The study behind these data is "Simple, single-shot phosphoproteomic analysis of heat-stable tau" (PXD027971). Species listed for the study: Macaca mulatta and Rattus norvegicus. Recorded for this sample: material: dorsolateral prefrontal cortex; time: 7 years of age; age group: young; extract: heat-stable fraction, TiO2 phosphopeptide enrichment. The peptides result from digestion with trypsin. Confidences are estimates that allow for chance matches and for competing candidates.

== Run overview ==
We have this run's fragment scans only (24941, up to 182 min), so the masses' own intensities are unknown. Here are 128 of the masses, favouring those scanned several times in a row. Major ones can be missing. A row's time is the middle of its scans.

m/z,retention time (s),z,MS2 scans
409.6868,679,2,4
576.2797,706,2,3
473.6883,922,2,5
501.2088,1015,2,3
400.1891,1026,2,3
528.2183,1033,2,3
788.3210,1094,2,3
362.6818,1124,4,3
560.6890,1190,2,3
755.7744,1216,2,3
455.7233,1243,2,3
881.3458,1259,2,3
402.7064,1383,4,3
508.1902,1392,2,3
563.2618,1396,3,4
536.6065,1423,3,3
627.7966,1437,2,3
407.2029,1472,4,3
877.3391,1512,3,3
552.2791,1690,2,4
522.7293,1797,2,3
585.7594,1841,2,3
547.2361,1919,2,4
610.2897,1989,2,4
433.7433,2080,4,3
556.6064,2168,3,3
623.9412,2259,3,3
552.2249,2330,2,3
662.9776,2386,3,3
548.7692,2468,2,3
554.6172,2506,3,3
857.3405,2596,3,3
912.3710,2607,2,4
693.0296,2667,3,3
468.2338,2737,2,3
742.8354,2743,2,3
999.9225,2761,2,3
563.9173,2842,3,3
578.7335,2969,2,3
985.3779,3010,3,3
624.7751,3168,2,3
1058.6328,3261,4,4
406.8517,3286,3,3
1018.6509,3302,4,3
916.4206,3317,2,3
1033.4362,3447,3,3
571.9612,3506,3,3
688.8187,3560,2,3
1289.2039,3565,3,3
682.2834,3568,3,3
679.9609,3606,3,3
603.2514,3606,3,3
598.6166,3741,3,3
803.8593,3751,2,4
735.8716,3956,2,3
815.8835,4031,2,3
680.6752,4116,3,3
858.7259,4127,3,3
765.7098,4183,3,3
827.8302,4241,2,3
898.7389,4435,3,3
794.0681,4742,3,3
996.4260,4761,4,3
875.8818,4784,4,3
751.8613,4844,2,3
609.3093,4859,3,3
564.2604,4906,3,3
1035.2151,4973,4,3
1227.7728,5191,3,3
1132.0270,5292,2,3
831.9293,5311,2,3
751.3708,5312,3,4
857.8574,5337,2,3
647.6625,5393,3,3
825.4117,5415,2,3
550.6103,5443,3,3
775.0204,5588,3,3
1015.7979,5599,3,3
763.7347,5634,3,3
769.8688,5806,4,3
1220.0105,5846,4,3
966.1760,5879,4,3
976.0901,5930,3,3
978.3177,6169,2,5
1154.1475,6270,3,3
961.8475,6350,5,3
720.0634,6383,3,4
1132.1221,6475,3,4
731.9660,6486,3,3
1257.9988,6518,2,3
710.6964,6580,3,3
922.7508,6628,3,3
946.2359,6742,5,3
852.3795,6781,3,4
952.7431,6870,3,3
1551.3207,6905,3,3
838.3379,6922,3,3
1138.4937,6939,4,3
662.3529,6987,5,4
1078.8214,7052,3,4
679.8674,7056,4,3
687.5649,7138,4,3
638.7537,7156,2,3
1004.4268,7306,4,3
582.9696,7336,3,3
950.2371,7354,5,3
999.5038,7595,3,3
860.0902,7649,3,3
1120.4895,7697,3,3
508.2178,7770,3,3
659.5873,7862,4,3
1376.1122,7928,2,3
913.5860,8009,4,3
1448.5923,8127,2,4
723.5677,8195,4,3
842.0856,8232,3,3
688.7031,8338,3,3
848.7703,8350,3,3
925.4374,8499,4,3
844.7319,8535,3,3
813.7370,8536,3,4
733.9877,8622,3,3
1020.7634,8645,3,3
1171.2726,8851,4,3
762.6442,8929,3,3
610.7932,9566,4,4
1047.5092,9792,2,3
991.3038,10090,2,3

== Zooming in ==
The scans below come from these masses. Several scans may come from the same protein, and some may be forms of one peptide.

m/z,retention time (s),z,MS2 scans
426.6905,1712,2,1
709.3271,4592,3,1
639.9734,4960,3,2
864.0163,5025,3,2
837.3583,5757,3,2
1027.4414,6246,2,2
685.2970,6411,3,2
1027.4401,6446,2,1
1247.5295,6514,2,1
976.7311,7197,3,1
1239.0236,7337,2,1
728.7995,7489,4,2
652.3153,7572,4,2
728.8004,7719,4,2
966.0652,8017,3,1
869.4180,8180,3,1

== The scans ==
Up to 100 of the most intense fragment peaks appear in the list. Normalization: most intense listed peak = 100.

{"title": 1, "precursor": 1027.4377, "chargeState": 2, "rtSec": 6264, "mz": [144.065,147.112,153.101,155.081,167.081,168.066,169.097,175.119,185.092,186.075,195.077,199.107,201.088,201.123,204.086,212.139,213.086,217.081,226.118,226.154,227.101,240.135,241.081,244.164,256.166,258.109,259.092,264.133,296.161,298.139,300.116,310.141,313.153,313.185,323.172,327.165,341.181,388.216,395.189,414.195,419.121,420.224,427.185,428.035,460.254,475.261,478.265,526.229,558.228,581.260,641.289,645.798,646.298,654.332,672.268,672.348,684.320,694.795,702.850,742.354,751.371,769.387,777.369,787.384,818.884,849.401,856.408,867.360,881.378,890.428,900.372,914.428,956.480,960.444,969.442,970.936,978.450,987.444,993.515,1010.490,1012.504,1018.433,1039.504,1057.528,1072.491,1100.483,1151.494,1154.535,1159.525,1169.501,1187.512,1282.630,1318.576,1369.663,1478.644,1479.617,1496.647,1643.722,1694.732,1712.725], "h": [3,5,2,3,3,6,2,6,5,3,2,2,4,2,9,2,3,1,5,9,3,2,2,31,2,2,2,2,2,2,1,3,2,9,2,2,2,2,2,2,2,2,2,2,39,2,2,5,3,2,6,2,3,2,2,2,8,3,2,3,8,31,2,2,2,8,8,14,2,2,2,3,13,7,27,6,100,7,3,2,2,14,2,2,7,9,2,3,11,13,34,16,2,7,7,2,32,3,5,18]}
Ranked matches: {"EEC[Carbamidomethyl]PRPMSISPPDFS[Phospho]PK": "99%"}
From: Microtubule-associated protein 1B (EGK_16567, G7MU92)
Fragment matches:
- 978.450: parent-H3PO4^2
- 460.254: y4-H3PO4
- 1187.512: b10
- 1496.647: b13
- 244.164: y2
- 769.387: y7-H3PO4
- 1712.725: b15-H3PO4
- 1018.433: parent-H2O^2
- 867.360: y7
- 1169.501: b10-H2O
- 1159.525: a10
- 226.154: y2-H2O
- 313.185: y3-H3PO4
- 1100.483: b9
- 849.401: y15-H3PO4^2
- 856.408: y8-H3PO4
- 1072.491: a9
- 1478.644: b13-H2O
- 147.112: y1
- 185.092: int SP
- 167.081: int SP-H2O
- 1643.722: b14
- 558.228: y4
- 213.086: int PD
- 310.141: int PPD
- 1479.617: b13-NH3
- 672.268: b5
- 201.123: int SI
- 900.372: b7
- 419.121: b3
- 259.092: b2
- 241.081: b2-H2O

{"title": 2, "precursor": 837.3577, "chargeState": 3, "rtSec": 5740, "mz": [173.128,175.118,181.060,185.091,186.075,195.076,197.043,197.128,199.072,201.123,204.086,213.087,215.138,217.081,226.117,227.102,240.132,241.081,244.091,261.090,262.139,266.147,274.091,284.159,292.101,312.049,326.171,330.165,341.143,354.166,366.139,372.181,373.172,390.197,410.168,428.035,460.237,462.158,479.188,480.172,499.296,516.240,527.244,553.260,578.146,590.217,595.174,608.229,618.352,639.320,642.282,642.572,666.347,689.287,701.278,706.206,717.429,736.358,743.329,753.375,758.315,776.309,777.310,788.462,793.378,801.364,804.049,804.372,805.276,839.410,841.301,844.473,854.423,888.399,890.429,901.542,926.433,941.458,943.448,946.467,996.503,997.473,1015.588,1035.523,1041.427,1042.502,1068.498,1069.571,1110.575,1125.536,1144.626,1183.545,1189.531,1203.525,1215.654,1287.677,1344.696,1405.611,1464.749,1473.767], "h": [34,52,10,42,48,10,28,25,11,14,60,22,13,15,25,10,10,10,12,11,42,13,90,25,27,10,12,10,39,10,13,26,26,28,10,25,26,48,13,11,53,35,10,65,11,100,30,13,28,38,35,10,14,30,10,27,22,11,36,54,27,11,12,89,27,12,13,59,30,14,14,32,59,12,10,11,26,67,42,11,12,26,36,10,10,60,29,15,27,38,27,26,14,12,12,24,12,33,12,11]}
Ranked matches: {"QSS[Phospho]PDQVSPVSEM[Oxidation]TSTSLYQDK": "90%", "QS[Phospho]SPDQVSPVSEM[Oxidation]TSTSLYQDK": "10%"}
Same sequence; the site is what is uncertain.
From: Microtubule-associated protein 1B (EGK_16567, G7MU92)
Fragment matches under the best match:
- 941.458: y8
- 553.260: y4
- 1042.502: y9
- 854.423: y7
- 753.375: y6
- 262.139: y2
- 341.143: int PDQ
- 1125.536: y10-CH4SO
- 1405.611: y12
- 805.276: b7-NH3
- 595.174: b5
- 390.197: y3
- 706.206: b6-NH3
- 373.172: y3-NH3
- 284.159: int VSP
- 666.347: y5
- 1189.531: y10
- 266.147: int VSP-H2O
- 801.364: y14^2
- 199.072: b2-NH3
- 578.146: b5-NH3
- 527.244: int PDQVS

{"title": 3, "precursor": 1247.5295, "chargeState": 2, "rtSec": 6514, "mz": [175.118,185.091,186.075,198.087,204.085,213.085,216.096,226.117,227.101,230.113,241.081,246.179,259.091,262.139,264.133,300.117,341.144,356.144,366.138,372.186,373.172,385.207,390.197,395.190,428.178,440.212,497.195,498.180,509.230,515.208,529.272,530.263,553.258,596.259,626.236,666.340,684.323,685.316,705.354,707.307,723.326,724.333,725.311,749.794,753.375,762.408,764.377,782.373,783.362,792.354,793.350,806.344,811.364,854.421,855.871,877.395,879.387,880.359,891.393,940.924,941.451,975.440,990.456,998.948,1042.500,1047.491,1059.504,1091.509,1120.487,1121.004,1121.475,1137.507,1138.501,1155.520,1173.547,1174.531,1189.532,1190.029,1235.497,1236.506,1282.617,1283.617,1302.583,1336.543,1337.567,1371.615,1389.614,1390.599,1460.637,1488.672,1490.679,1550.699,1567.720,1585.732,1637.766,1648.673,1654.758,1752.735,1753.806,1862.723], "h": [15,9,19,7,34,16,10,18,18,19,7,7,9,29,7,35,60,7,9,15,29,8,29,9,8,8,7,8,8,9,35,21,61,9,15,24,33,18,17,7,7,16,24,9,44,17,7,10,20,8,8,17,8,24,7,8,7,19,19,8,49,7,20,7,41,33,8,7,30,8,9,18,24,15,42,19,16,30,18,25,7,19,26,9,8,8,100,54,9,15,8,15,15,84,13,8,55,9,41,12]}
Relative to scan 2, this peptide measures about 16.01 Da lighter. Shared peaks include that scan's y2, y3, y4, y5, y6, y7, y8 and y9. Shifted by that mass: scan 2's y10 to 1173.547, y12 to 1389.614.
Ranked matches: {"QSSPDQVS[Phospho]PVSEMTSTSLYQDK": "90%"}
From: Microtubule-associated protein 1B (EGK_16567, G7MU92)
Fragment matches:
- 1389.614: y12
- 1585.732: y14
- 553.258: y4
- 341.144: int PDQ
- 1654.758: y15-H3PO4
- 941.451: y8
- 753.375: y6
- 1173.547: y10
- 1042.500: y9
- 1753.806: y16-H3PO4
- 300.117: int SPD
- 1047.491: y19-H3PO4^2
- 373.172: y3-NH3
- 390.197: y3
- 262.139: y2
- 1302.583: y11
- 854.421: y7
- 666.340: y5
- 725.311: b7-NH3
- 213.085: int PD
- 1488.672: y13
- 626.236: b6-NH3
- 1567.720: y14-H2O
- 372.186: y3-H2O
- 1155.520: y10-H2O
- 216.096: b2
- 1752.735: y15
- 185.091: int SP
- 515.208: b5
- 440.212: int PDQV
- 428.178: int SPDQ
- 1371.615: y12-H2O
- 498.180: b5-NH3
- 198.087: b2-H2O
- 497.195: b5-H2O
- 998.948: y18-H3PO4^2

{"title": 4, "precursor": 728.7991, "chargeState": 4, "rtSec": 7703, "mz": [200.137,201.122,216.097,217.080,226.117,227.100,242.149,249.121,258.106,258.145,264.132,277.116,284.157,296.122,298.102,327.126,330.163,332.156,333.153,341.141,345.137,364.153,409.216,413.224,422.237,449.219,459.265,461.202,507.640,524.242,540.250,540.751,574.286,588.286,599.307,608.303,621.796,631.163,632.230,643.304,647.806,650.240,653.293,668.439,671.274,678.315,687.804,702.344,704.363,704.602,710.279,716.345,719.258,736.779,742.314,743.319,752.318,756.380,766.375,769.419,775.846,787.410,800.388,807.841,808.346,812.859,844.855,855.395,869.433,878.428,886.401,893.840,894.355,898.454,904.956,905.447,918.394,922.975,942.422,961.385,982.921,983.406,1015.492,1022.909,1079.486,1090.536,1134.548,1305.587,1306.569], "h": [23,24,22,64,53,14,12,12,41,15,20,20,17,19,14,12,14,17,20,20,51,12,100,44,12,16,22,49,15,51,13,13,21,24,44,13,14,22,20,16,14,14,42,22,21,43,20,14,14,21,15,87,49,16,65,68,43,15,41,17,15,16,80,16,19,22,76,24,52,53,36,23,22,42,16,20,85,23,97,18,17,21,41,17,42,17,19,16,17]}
Ranked matches: {"SEQSSMSIEFGQES[Phospho]PEHSLAM[Oxidation]DFSR": "99%"}
From: Microtubule-associated protein 1B (EGK_16567, G7MU92)
Fragment matches:
- 409.216: y3
- 942.422: y8
- 918.394: y16-H3PO4^2
- 844.855: y15-H3PO4^2
- 742.314: y6
- 217.080: b2
- 878.428: y8-CH4SO
- 524.242: y4
- 345.137: b3
- 461.202: int MSIE
- 719.258: b7-H2O
- 678.315: y6-CH4SO
- 752.318: y13-H3PO4^2
- 1079.486: y9
- 653.293: y11^2
- 1015.492: y9-CH4SO
- 855.395: y7
- 671.274: y5
- 333.153: int FGQ
- 687.804: y12-H3PO4^2
- 632.230: b6-H2O
- 961.385: b9-H2O
- 1022.909: y17-H2O^2
- 982.921: y17-H3PO4^2
- 1305.587: y11
- 650.240: b6
- 330.163: int SIE
- 540.751: y9^2 M+1
- 540.250: y9^2
- 327.126: b3-H2O

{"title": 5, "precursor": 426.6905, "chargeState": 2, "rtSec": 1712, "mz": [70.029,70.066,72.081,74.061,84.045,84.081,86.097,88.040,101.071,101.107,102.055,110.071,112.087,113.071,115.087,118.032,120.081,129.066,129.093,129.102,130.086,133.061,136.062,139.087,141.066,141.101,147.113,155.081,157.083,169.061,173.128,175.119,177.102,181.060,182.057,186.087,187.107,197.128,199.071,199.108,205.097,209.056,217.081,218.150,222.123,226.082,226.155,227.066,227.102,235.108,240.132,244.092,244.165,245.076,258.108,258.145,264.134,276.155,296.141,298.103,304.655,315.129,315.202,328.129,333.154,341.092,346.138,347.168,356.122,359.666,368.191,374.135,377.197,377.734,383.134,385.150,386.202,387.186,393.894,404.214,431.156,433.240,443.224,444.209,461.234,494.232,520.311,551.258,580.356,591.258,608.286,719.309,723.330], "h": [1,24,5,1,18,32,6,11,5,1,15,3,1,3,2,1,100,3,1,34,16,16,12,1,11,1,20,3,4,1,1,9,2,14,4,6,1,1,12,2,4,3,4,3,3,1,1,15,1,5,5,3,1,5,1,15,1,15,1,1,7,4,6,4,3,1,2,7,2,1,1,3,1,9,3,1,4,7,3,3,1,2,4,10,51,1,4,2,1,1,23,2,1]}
Ranked matches: {"EDFGQEK": "99%"}
From: Microtubule-associated protein 1B (EGK_16567, G7MU92)
Fragment matches:
- 120.081: F immonium
- 461.234: y4
- 129.102: y1-H2O
- 84.081: K-NH3 immonium
- 147.113: y1
- 84.045: E-H2O immonium
- 130.086: y1-NH3
- 102.055: a1
- 227.066: b2-H2O
- 276.155: y2
- 258.145: y2-H2O
- 88.040: D immonium
- 444.209: y4-NH3
- 387.186: y3-NH3
- 304.655: y5^2
- 186.087: int GQ
- 245.076: b2
- 101.071: Q immonium
- 386.202: y3-H2O
- 315.129: int GQE
- 217.081: a2
- 205.097: int FG
- 443.224: y4-H2O
- 374.135: b3-H2O
- 404.214: y3
- 333.154: int FGQ
- 177.102: int FG-CO
- 723.330: y6
- 296.141: y5-NH3^2
- 258.108: int QE
- 431.156: b4-H2O
- 101.107: K immonium

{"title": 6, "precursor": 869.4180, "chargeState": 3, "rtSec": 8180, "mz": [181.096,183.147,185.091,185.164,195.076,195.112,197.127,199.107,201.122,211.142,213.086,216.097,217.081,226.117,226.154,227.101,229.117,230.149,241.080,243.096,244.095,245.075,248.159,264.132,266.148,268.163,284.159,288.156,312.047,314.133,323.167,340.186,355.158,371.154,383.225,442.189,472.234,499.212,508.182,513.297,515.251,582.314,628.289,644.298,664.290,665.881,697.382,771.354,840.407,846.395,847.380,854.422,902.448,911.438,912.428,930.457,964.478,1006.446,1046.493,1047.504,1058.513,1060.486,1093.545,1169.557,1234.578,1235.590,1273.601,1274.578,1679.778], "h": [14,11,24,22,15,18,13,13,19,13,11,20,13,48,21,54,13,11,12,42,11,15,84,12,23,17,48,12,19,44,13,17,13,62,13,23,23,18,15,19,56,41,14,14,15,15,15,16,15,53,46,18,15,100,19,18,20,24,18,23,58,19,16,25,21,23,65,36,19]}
Ranked matches: {"KLGDVS[Phospho]PTQIDVSQFGSFKEDTK": "85%"}
From: Microtubule-associated protein 1B (EGK_16567, G7MU92)
Fragment matches:
- 911.438: y8
- 248.159: y2
- 1273.601: y11
- 1058.513: y9
- 582.314: b6-H3PO4
- 1169.557: y10-NH3
- 1006.446: b9
- 1235.590: b11 M+1
- 1234.578: b11
- 513.297: b5
- 854.422: y7
- 340.186: b7-H3PO4^2
- 628.289: y11-H2O^2
- 199.107: b4-NH3^2
- 230.149: y2-H2O

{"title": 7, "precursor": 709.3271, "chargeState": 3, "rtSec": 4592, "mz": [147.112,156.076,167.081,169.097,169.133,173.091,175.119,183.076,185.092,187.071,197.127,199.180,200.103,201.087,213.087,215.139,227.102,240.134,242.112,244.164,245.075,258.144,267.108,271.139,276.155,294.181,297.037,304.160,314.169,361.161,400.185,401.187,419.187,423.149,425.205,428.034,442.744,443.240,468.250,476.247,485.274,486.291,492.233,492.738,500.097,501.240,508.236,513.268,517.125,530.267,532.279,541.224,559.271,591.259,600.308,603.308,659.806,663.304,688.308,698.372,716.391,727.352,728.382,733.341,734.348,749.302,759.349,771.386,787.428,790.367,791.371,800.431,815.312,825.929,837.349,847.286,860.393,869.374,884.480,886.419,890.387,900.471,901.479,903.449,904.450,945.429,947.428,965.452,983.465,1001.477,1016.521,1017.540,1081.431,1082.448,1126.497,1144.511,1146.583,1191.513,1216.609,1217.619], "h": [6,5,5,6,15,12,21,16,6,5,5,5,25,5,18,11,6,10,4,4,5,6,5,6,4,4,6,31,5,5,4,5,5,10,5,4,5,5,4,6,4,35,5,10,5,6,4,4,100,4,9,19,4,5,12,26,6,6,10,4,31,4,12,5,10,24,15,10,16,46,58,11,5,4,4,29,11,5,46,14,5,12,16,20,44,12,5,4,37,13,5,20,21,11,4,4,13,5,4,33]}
Ranked matches: {"KTDDVEATSS[Phospho]QPALALDER": "85%", "KTDDVEATS[Phospho]SQPALALDER": "10%"}
Same sequence; the site is what is uncertain.
From: Microtubule-associated protein 1B (EGK_16567, G7MU92)
Fragment matches under the best match:
- 884.480: y8
- 716.391: y6
- 304.160: y2
- 603.308: y5
- 175.119: y1
- 787.428: y7
- 759.349: b7
- 173.091: b3^2
- 860.393: b8
- 688.308: b6
- 947.428: b9
- 419.187: y3
- 442.744: y8^2
- 1144.511: b11-H3PO4
- 559.271: b5

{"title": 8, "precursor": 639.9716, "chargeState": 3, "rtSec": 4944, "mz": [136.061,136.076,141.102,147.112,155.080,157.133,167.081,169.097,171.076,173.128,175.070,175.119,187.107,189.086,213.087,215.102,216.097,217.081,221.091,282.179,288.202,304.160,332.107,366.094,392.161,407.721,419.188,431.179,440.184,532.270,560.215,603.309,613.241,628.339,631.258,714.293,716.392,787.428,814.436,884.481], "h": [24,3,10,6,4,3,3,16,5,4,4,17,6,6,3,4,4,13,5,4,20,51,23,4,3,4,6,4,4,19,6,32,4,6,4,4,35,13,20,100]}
Compared with scan 7, this peptide measures about 208.07 Da lighter. The peaks in common include that scan's y1, y2, y3, y5, y6, y7 and y8.
Ranked matches: {"TDDVEATSSQPALALDER": "99%"}
From: Microtubule-associated protein 1B (EGK_16567, G7MU92)
Fragment matches:
- 884.481: y8
- 304.160: y2
- 716.392: y6
- 603.309: y5
- 332.107: b3
- 532.270: y4
- 175.119: y1
- 169.097: int PA
- 217.081: b2
- 787.428: y7
- 141.102: int PA-CO
- 560.215: b5
- 419.188: y3
- 189.086: a2
- 187.107: int DV-CO
- 215.102: int DV
- 631.258: b6
- 282.179: int PAL
- 613.241: b6-H2O
- 216.097: int SQ
- 175.070: int SS
- 714.293: b7-H2O
- 431.179: b4

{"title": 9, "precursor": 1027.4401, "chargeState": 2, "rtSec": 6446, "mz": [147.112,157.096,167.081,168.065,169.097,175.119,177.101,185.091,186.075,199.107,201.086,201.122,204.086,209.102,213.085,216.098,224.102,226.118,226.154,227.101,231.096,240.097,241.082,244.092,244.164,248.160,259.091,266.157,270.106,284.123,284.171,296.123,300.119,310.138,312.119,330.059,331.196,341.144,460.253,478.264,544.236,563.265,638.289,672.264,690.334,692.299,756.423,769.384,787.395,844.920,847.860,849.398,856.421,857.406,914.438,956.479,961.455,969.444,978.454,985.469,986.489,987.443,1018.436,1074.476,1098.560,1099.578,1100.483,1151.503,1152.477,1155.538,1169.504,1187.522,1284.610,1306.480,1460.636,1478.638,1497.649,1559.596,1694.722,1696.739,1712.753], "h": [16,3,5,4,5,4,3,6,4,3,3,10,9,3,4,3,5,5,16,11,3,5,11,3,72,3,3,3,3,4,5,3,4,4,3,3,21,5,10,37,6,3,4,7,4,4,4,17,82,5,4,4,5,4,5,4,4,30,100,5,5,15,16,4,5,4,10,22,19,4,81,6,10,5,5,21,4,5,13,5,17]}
The same precursor as scan 1, but 3 min later. A modification may sit on another residue here, which would move the fragments between the two sites. Shared peaks include scan 1's b2, b9, y1 and y2.
Ranked matches: {"EEC[Carbamidomethyl]PRPMSIS[Phospho]PPDFSPK": "98%"}
From: Microtubule-associated protein 1B (EGK_16567, G7MU92)
Fragment matches:
- 978.454: parent-H3PO4^2
- 787.395: y7
- 1169.504: b10-H3PO4
- 244.164: y2
- 478.264: y4
- 1478.638: b13-H3PO4
- 331.196: y3
- 769.384: y7-H2O
- 226.154: y2-H2O
- 1018.436: parent-H2O^2
- 147.112: y1
- 241.082: b2-H2O
- 201.122: int SI
- 1100.483: b9
- 460.253: y4-H2O
- 185.091: int SP
- 544.236: int PPDFS
- 856.421: y8-H3PO4
- 1559.596: b13-NH3
- 167.081: int SP-H2O
- 213.085: int PD
- 310.138: int PPD
- 157.096: int SP-CO
- 231.096: a2
- 259.091: b2

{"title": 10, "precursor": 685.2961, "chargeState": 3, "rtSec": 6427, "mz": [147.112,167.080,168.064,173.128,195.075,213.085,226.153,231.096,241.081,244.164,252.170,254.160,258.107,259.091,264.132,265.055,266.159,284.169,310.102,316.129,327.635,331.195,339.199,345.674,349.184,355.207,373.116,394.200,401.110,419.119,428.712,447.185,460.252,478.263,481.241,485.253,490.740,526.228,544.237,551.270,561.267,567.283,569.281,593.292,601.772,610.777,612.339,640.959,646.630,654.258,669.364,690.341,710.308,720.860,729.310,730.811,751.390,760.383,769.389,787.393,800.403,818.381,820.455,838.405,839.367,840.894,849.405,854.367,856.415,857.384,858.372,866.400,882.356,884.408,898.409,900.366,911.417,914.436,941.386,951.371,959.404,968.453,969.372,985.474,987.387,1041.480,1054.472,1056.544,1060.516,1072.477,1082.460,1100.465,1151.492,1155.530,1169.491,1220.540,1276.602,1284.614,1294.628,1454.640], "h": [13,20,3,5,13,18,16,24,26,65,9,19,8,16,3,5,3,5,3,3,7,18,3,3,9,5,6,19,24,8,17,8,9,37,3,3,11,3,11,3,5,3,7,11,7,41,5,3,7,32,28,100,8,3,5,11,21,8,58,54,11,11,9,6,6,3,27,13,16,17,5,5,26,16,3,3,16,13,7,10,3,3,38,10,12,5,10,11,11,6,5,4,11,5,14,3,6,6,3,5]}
Same neutral mass as scan 9, in a different charge state and at about the same time. Shared peaks include that scan's b2, y1, y2, y3, y4 and y7.
Ranked matches: {"EEC[Carbamidomethyl]PRPMSIS[Phospho]PPDFSPK": "99%"}
From: Microtubule-associated protein 1B (EGK_16567, G7MU92)
Fragment matches:
- 690.341: y6
- 244.164: y2
- 769.389: y7-H2O
- 787.393: y7
- 478.263: y4
- 654.258: b5-H2O
- 849.405: y15-H3PO4^2
- 241.081: b2-H2O
- 882.356: b7-H2O
- 231.096: a2
- 401.110: b3-H2O
- 254.160: int PR
- 394.200: y7^2
- 331.195: y3
- 213.085: int PD
- 428.712: y8-H3PO4^2
- 259.091: b2
- 226.153: y2-H2O
- 856.415: y8-H3PO4
- 1169.491: b10-H3PO4
- 147.112: y1
- 987.387: b8
- 544.237: int PPDFS
- 593.292: y5
- 818.381: y14^2
- 460.252: y4-H2O
- 447.185: int PDFS
- 419.119: b3
- 327.635: b5-H2O^2
- 569.281: int PRPMS
- 1284.614: y12-H3PO4
- 265.055: int S[Phospho]P
- 1082.460: b9-H2O
- 345.674: y6^2
- 959.404: a8
- 316.129: int PMS
- 900.366: b7
- 485.253: y9-H3PO4^2
- 720.860: y13-H3PO4^2

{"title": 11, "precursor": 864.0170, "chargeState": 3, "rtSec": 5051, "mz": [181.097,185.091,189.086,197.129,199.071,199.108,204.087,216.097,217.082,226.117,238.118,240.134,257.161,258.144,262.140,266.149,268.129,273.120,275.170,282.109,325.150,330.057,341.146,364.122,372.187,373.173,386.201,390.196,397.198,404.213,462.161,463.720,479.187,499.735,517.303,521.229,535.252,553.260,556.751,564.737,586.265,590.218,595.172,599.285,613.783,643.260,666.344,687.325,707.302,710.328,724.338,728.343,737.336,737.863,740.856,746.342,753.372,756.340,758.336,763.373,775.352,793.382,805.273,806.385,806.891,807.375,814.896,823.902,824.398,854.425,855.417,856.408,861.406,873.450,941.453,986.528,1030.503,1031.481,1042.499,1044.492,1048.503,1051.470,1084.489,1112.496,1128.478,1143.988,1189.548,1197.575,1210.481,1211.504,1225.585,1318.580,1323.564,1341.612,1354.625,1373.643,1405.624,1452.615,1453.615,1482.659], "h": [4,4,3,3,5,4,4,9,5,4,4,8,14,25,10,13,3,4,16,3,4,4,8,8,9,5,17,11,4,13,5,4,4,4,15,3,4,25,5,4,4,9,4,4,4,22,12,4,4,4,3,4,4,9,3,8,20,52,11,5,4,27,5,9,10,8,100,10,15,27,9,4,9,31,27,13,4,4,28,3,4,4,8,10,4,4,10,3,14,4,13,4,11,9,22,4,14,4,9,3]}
Compared with scan 2, the neutral mass is about 79.98 Da heavier. Shared peaks include scan 2's y4, y5, y6, y7, y8, y9, y10 and y12.
Ranked matches: {"QSS[Phospho]PDQVS[Phospho]PVSEM[Oxidation]TSTSLYQDK": "98%"}
From: Microtubule-associated protein 1B (EGK_16567, G7MU92)
Fragment matches:
- 1042.499: y9
- 941.453: y8
- 854.425: y7
- 553.260: y4
- 753.372: y6
- 1405.624: y12
- 666.344: y5
- 390.196: y3
- 262.140: y2
- 1189.548: y10
- 372.187: y3-H2O
- 1341.612: y12-CH4SO
- 216.097: b2
- 341.146: int PDQ
- 199.071: b2-NH3
- 373.173: y3-NH3
- 805.273: b7-NH3
- 535.252: y4-H2O
- 595.172: b5
- 1318.580: y11
- 586.265: y10-H2O^2
- 268.129: y4-H2O^2

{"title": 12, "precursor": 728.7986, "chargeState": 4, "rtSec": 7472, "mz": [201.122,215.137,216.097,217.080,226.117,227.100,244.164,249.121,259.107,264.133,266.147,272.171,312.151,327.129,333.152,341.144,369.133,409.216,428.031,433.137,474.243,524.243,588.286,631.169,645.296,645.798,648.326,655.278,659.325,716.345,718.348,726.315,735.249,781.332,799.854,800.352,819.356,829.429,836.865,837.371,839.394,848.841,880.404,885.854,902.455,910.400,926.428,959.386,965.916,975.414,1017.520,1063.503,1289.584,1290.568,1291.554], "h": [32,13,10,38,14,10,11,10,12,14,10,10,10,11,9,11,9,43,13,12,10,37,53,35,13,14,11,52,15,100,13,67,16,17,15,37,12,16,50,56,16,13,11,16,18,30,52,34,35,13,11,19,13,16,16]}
The same precursor as scan 4, but 4 min earlier. A modification may sit on another residue here, which would move the fragments between the two sites. The peaks in common include scan 4's b2, y3 and y4.
Ranked matches: {"SEQSSM[Oxidation]SIEFGQES[Phospho]PEHSLAMDFSR": "90%"}
From: Microtubule-associated protein 1B (EGK_16567, G7MU92)
Fragment matches:
- 726.315: y6
- 837.371: y15-H3PO4^2 M+1
- 655.278: y5
- 926.428: y8
- 836.865: y15-H3PO4^2
- 409.216: y3
- 217.080: b2
- 524.243: y4
- 959.386: y16^2
- 201.122: int SI
- 910.400: y16-H3PO4^2
- 1063.503: y9
- 839.394: y7
- 885.854: y15^2
- 735.249: b7-H2O
- 645.798: y11^2 M+1
- 1289.584: y11
- 645.296: y11^2
- 848.841: y14-NH3^2
- 327.129: b3-H2O
- 227.100: int PE
- 216.097: int QS
- 333.152: int FGQ

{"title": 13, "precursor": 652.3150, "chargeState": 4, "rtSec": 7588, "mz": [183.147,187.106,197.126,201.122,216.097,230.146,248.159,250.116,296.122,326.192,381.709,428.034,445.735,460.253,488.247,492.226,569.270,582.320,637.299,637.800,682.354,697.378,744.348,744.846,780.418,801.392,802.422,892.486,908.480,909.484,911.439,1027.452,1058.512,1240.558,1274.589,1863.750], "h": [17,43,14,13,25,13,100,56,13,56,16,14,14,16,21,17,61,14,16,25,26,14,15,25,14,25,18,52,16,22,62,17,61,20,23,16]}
Same neutral mass as scan 6, in a different charge state, but 10 min earlier. Recurring here: scan 6's y2, y8 and y9.
Ranked matches: {"KLGDVS[Phospho]PTQIDVSQFGSFKEDTK": "85%"}
From: Microtubule-associated protein 1B (EGK_16567, G7MU92)
Fragment matches:
- 248.159: y2
- 911.439: y8
- 1058.512: y9
- 637.800: y11^2 M+1
- 744.846: y13^2 M+1
- 492.226: y4
- 908.480: b9-H3PO4
- 637.299: y11^2
- 744.348: y13^2
- 780.418: b8-H3PO4
- 582.320: b6-H3PO4
- 230.146: y2-H2O

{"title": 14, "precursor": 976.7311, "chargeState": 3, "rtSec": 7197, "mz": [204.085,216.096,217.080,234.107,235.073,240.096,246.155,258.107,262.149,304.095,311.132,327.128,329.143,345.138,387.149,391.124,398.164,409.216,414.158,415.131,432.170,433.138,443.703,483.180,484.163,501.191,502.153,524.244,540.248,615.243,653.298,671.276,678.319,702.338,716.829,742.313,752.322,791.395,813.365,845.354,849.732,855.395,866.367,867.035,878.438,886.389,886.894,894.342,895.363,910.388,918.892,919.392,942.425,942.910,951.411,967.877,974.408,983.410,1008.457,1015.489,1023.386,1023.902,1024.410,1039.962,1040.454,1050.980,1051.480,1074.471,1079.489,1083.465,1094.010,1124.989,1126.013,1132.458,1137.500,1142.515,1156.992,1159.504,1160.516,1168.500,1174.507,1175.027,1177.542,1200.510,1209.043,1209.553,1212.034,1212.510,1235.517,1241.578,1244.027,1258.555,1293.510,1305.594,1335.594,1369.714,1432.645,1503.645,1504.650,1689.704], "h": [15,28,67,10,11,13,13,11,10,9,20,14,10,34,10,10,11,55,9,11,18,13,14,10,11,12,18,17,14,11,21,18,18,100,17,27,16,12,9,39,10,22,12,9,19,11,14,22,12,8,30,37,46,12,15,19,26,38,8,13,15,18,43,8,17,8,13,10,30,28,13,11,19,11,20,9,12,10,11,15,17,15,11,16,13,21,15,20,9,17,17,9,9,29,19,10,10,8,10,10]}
Compared with scan 4, this peptide measures about 16.00 Da heavier. Recurring here: scan 4's y5, y6, y7, y8, y9, y9^2, y11 and y11^2.
Ranked matches: {"SEQSSM[Oxidation]SIEFGQES[Phospho]PEHSLAM[Oxidation]DFSR": "90%", "SEQSSM[Oxidation]S[Phospho]IEFGQESPEHSLAM[Oxidation]DFSR": "5%"}
Same sequence; the site is what is uncertain.
From: Microtubule-associated protein 1B (EGK_16567, G7MU92)
Fragment matches under the best match:
- 217.080: b2
- 409.216: y3
- 942.425: y8
- 345.138: b3
- 1079.489: y9
- 1305.594: y11
- 742.313: y6
- 855.395: y7
- 653.298: y11^2
- 432.170: b4
- 678.319: y6-CH4SO
- 671.276: y5
- 1241.578: y11-CH4SO
- 524.244: y4
- 752.322: y13-H3PO4^2
- 1023.386: y17-NH3^2
- 327.128: b3-H2O
- 540.248: y9^2
- 1015.489: y9-CH4SO
- 501.191: b5-H2O
- 791.395: y7-CH4SO
- 1504.650: y13-H3PO4 M+1
- 262.149: y2
- 414.158: b4-H2O
- 1503.645: y13-H3PO4

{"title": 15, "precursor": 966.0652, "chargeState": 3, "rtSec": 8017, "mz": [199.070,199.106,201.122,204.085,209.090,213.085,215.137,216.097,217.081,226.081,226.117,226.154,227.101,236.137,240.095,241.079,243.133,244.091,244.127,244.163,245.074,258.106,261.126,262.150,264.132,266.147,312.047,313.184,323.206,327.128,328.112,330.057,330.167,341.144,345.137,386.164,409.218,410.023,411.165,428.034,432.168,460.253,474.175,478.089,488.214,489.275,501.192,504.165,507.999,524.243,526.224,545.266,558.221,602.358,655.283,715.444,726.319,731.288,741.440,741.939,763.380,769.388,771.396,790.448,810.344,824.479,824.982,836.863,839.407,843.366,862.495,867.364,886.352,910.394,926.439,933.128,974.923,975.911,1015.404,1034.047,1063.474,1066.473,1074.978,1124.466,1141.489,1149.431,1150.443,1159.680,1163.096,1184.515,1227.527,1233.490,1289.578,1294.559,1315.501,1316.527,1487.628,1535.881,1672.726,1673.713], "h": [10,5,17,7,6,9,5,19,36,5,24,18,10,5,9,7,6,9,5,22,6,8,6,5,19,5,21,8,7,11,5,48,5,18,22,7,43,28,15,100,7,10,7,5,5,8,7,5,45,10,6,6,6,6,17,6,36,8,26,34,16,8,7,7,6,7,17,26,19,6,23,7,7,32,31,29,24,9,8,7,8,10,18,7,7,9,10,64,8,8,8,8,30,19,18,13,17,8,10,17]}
Against scan 12, this peptide measures about 15.99 Da lighter. The peaks in common include that scan's b2, y3, y4, y5, y6, y7, y8 and y11.
Ranked matches: {"SEQSSMSIEFGQES[Phospho]PEHSLAMDFSR": "99%"}
From: Microtubule-associated protein 1B (EGK_16567, G7MU92)
Fragment matches:
- 409.218: y3
- 726.319: y6
- 217.081: b2
- 910.394: y16-H3PO4^2
- 926.439: y8
- 1289.578: y11
- 836.863: y15-H3PO4^2
- 974.923: y17-H3PO4^2
- 345.137: b3
- 839.407: y7
- 1074.978: y19-H3PO4^2
- 655.283: y5
- 1487.628: y13-H3PO4
- 327.128: b3-H2O
- 524.243: y4
- 1672.726: y15-H3PO4
- 199.070: b2-H2O
- 1015.404: y17-NH3^2
- 1227.527: y22-H3PO4^2
- 432.168: b4
- 501.192: b5-H2O
- 262.150: y2
- 328.112: b3-NH3

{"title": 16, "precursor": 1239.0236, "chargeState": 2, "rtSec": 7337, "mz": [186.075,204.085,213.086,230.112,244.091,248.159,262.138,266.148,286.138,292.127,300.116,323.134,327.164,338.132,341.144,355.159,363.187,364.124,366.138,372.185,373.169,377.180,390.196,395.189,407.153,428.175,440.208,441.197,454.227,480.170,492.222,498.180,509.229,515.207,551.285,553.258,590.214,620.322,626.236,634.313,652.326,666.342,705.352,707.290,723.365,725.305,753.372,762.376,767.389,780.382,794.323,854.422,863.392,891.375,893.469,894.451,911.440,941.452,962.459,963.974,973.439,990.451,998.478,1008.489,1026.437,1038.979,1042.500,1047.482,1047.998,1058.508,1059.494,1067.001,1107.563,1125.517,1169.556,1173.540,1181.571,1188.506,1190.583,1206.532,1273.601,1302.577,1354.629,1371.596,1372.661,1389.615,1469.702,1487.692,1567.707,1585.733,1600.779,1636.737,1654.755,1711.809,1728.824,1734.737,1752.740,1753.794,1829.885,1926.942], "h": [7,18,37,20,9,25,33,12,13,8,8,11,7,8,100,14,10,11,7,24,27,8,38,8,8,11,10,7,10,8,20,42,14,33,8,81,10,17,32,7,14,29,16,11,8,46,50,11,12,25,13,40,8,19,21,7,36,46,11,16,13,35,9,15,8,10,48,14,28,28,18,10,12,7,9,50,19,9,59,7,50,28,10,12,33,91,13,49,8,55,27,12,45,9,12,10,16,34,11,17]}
Relative to scan 3, the neutral mass is about 17.01 Da lighter. Recurring here: that scan's y7, y8, y9, y10, y11, y12, y14 and y15.
Ranked matches: {"[Gln->pyro-Glu]-QSSPDQVS[Phospho]PVSEMTSTSLYQDK": "99%"}
From: Microtubule-associated protein 1B (EGK_16567, G7MU92)
Fragment matches:
- 341.144: int PDQ
- 1389.615: y12
- 553.258: y4
- 1585.733: y14
- 753.372: y6
- 1173.540: y10
- 1042.500: y9
- 725.305: b7
- 941.452: y8
- 1654.755: y15-H3PO4
- 498.180: b5
- 854.422: y7
- 390.196: y3
- 213.086: int PD
- 262.138: y2
- 626.236: b6
- 666.342: y5
- 1302.577: y11
- 373.169: y3-NH3
- 372.185: y3-H2O
- 891.375: b9-H3PO4
- 1752.740: y15
- 1047.482: y19-H3PO4^2
- 794.323: b8-H3PO4
- 1371.596: y12-H2O
- 707.290: b7-H2O
- 428.175: int SPDQ
- 364.124: int VS[Phospho]P
- 244.091: int DQ
- 300.116: int SPD
- 480.170: b5-H2O
- 407.153: int YQD
- 292.127: int YQ
- 1206.532: b12-H3PO4

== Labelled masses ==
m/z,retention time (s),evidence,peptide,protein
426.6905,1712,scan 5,EDFGQEK,Microtubule-associated protein 1B (G7MU92)
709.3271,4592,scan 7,KTDDVEATSS[Phospho]QPALALDER (site uncertain),Microtubule-associated protein 1B (G7MU92)
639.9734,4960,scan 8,TDDVEATSSQPALALDER,Microtubule-associated protein 1B (G7MU92)
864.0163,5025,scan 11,QSS[Phospho]PDQVS[Phospho]PVSEM[Oxidation]TSTSLYQDK,Microtubule-associated protein 1B (G7MU92)
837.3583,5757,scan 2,QSS[Phospho]PDQVSPVSEM[Oxidation]TSTSLYQDK (site uncertain),Microtubule-associated protein 1B (G7MU92)
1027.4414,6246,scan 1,EEC[Carbamidomethyl]PRPMSISPPDFS[Phospho]PK,Microtubule-associated protein 1B (G7MU92)
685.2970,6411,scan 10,EEC[Carbamidomethyl]PRPMSIS[Phospho]PPDFSPK,Microtubule-associated protein 1B (G7MU92)
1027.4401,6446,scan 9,EEC[Carbamidomethyl]PRPMSIS[Phospho]PPDFSPK,Microtubule-associated protein 1B (G7MU92)
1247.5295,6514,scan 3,QSSPDQVS[Phospho]PVSEMTSTSLYQDK,Microtubule-associated protein 1B (G7MU92)
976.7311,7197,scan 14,SEQSSM[Oxidation]SIEFGQES[Phospho]PEHSLAM[Oxidation]DFSR (site uncertain),Microtubule-associated protein 1B (G7MU92)
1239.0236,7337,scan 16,[Gln->pyro-Glu]-QSSPDQVS[Phospho]PVSEMTSTSLYQDK,Microtubule-associated protein 1B (G7MU92)
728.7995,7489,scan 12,SEQSSM[Oxidation]SIEFGQES[Phospho]PEHSLAMDFSR,Microtubule-associated protein 1B (G7MU92)
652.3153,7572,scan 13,KLGDVS[Phospho]PTQIDVSQFGSFKEDTK,Microtubule-associated protein 1B (G7MU92)
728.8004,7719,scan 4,SEQSSMSIEFGQES[Phospho]PEHSLAM[Oxidation]DFSR,Microtubule-associated protein 1B (G7MU92)
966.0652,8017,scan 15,SEQSSMSIEFGQES[Phospho]PEHSLAMDFSR,Microtubule-associated protein 1B (G7MU92)
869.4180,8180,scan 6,KLGDVS[Phospho]PTQIDVSQFGSFKEDTK,Microtubule-associated protein 1B (G7MU92)

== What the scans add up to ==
- Scans 1, 2, 3, 4, 5, 6, 7, 8, 9, 10, 11, 12, 13, 14, 15 and 16: 7 peptides of Microtubule-associated protein 1B (EGK_16567, G7MU92). These scans cover residues 1436-1457, 1470-1518, 1611-1627 and 1640-1664 of its 2468 residues.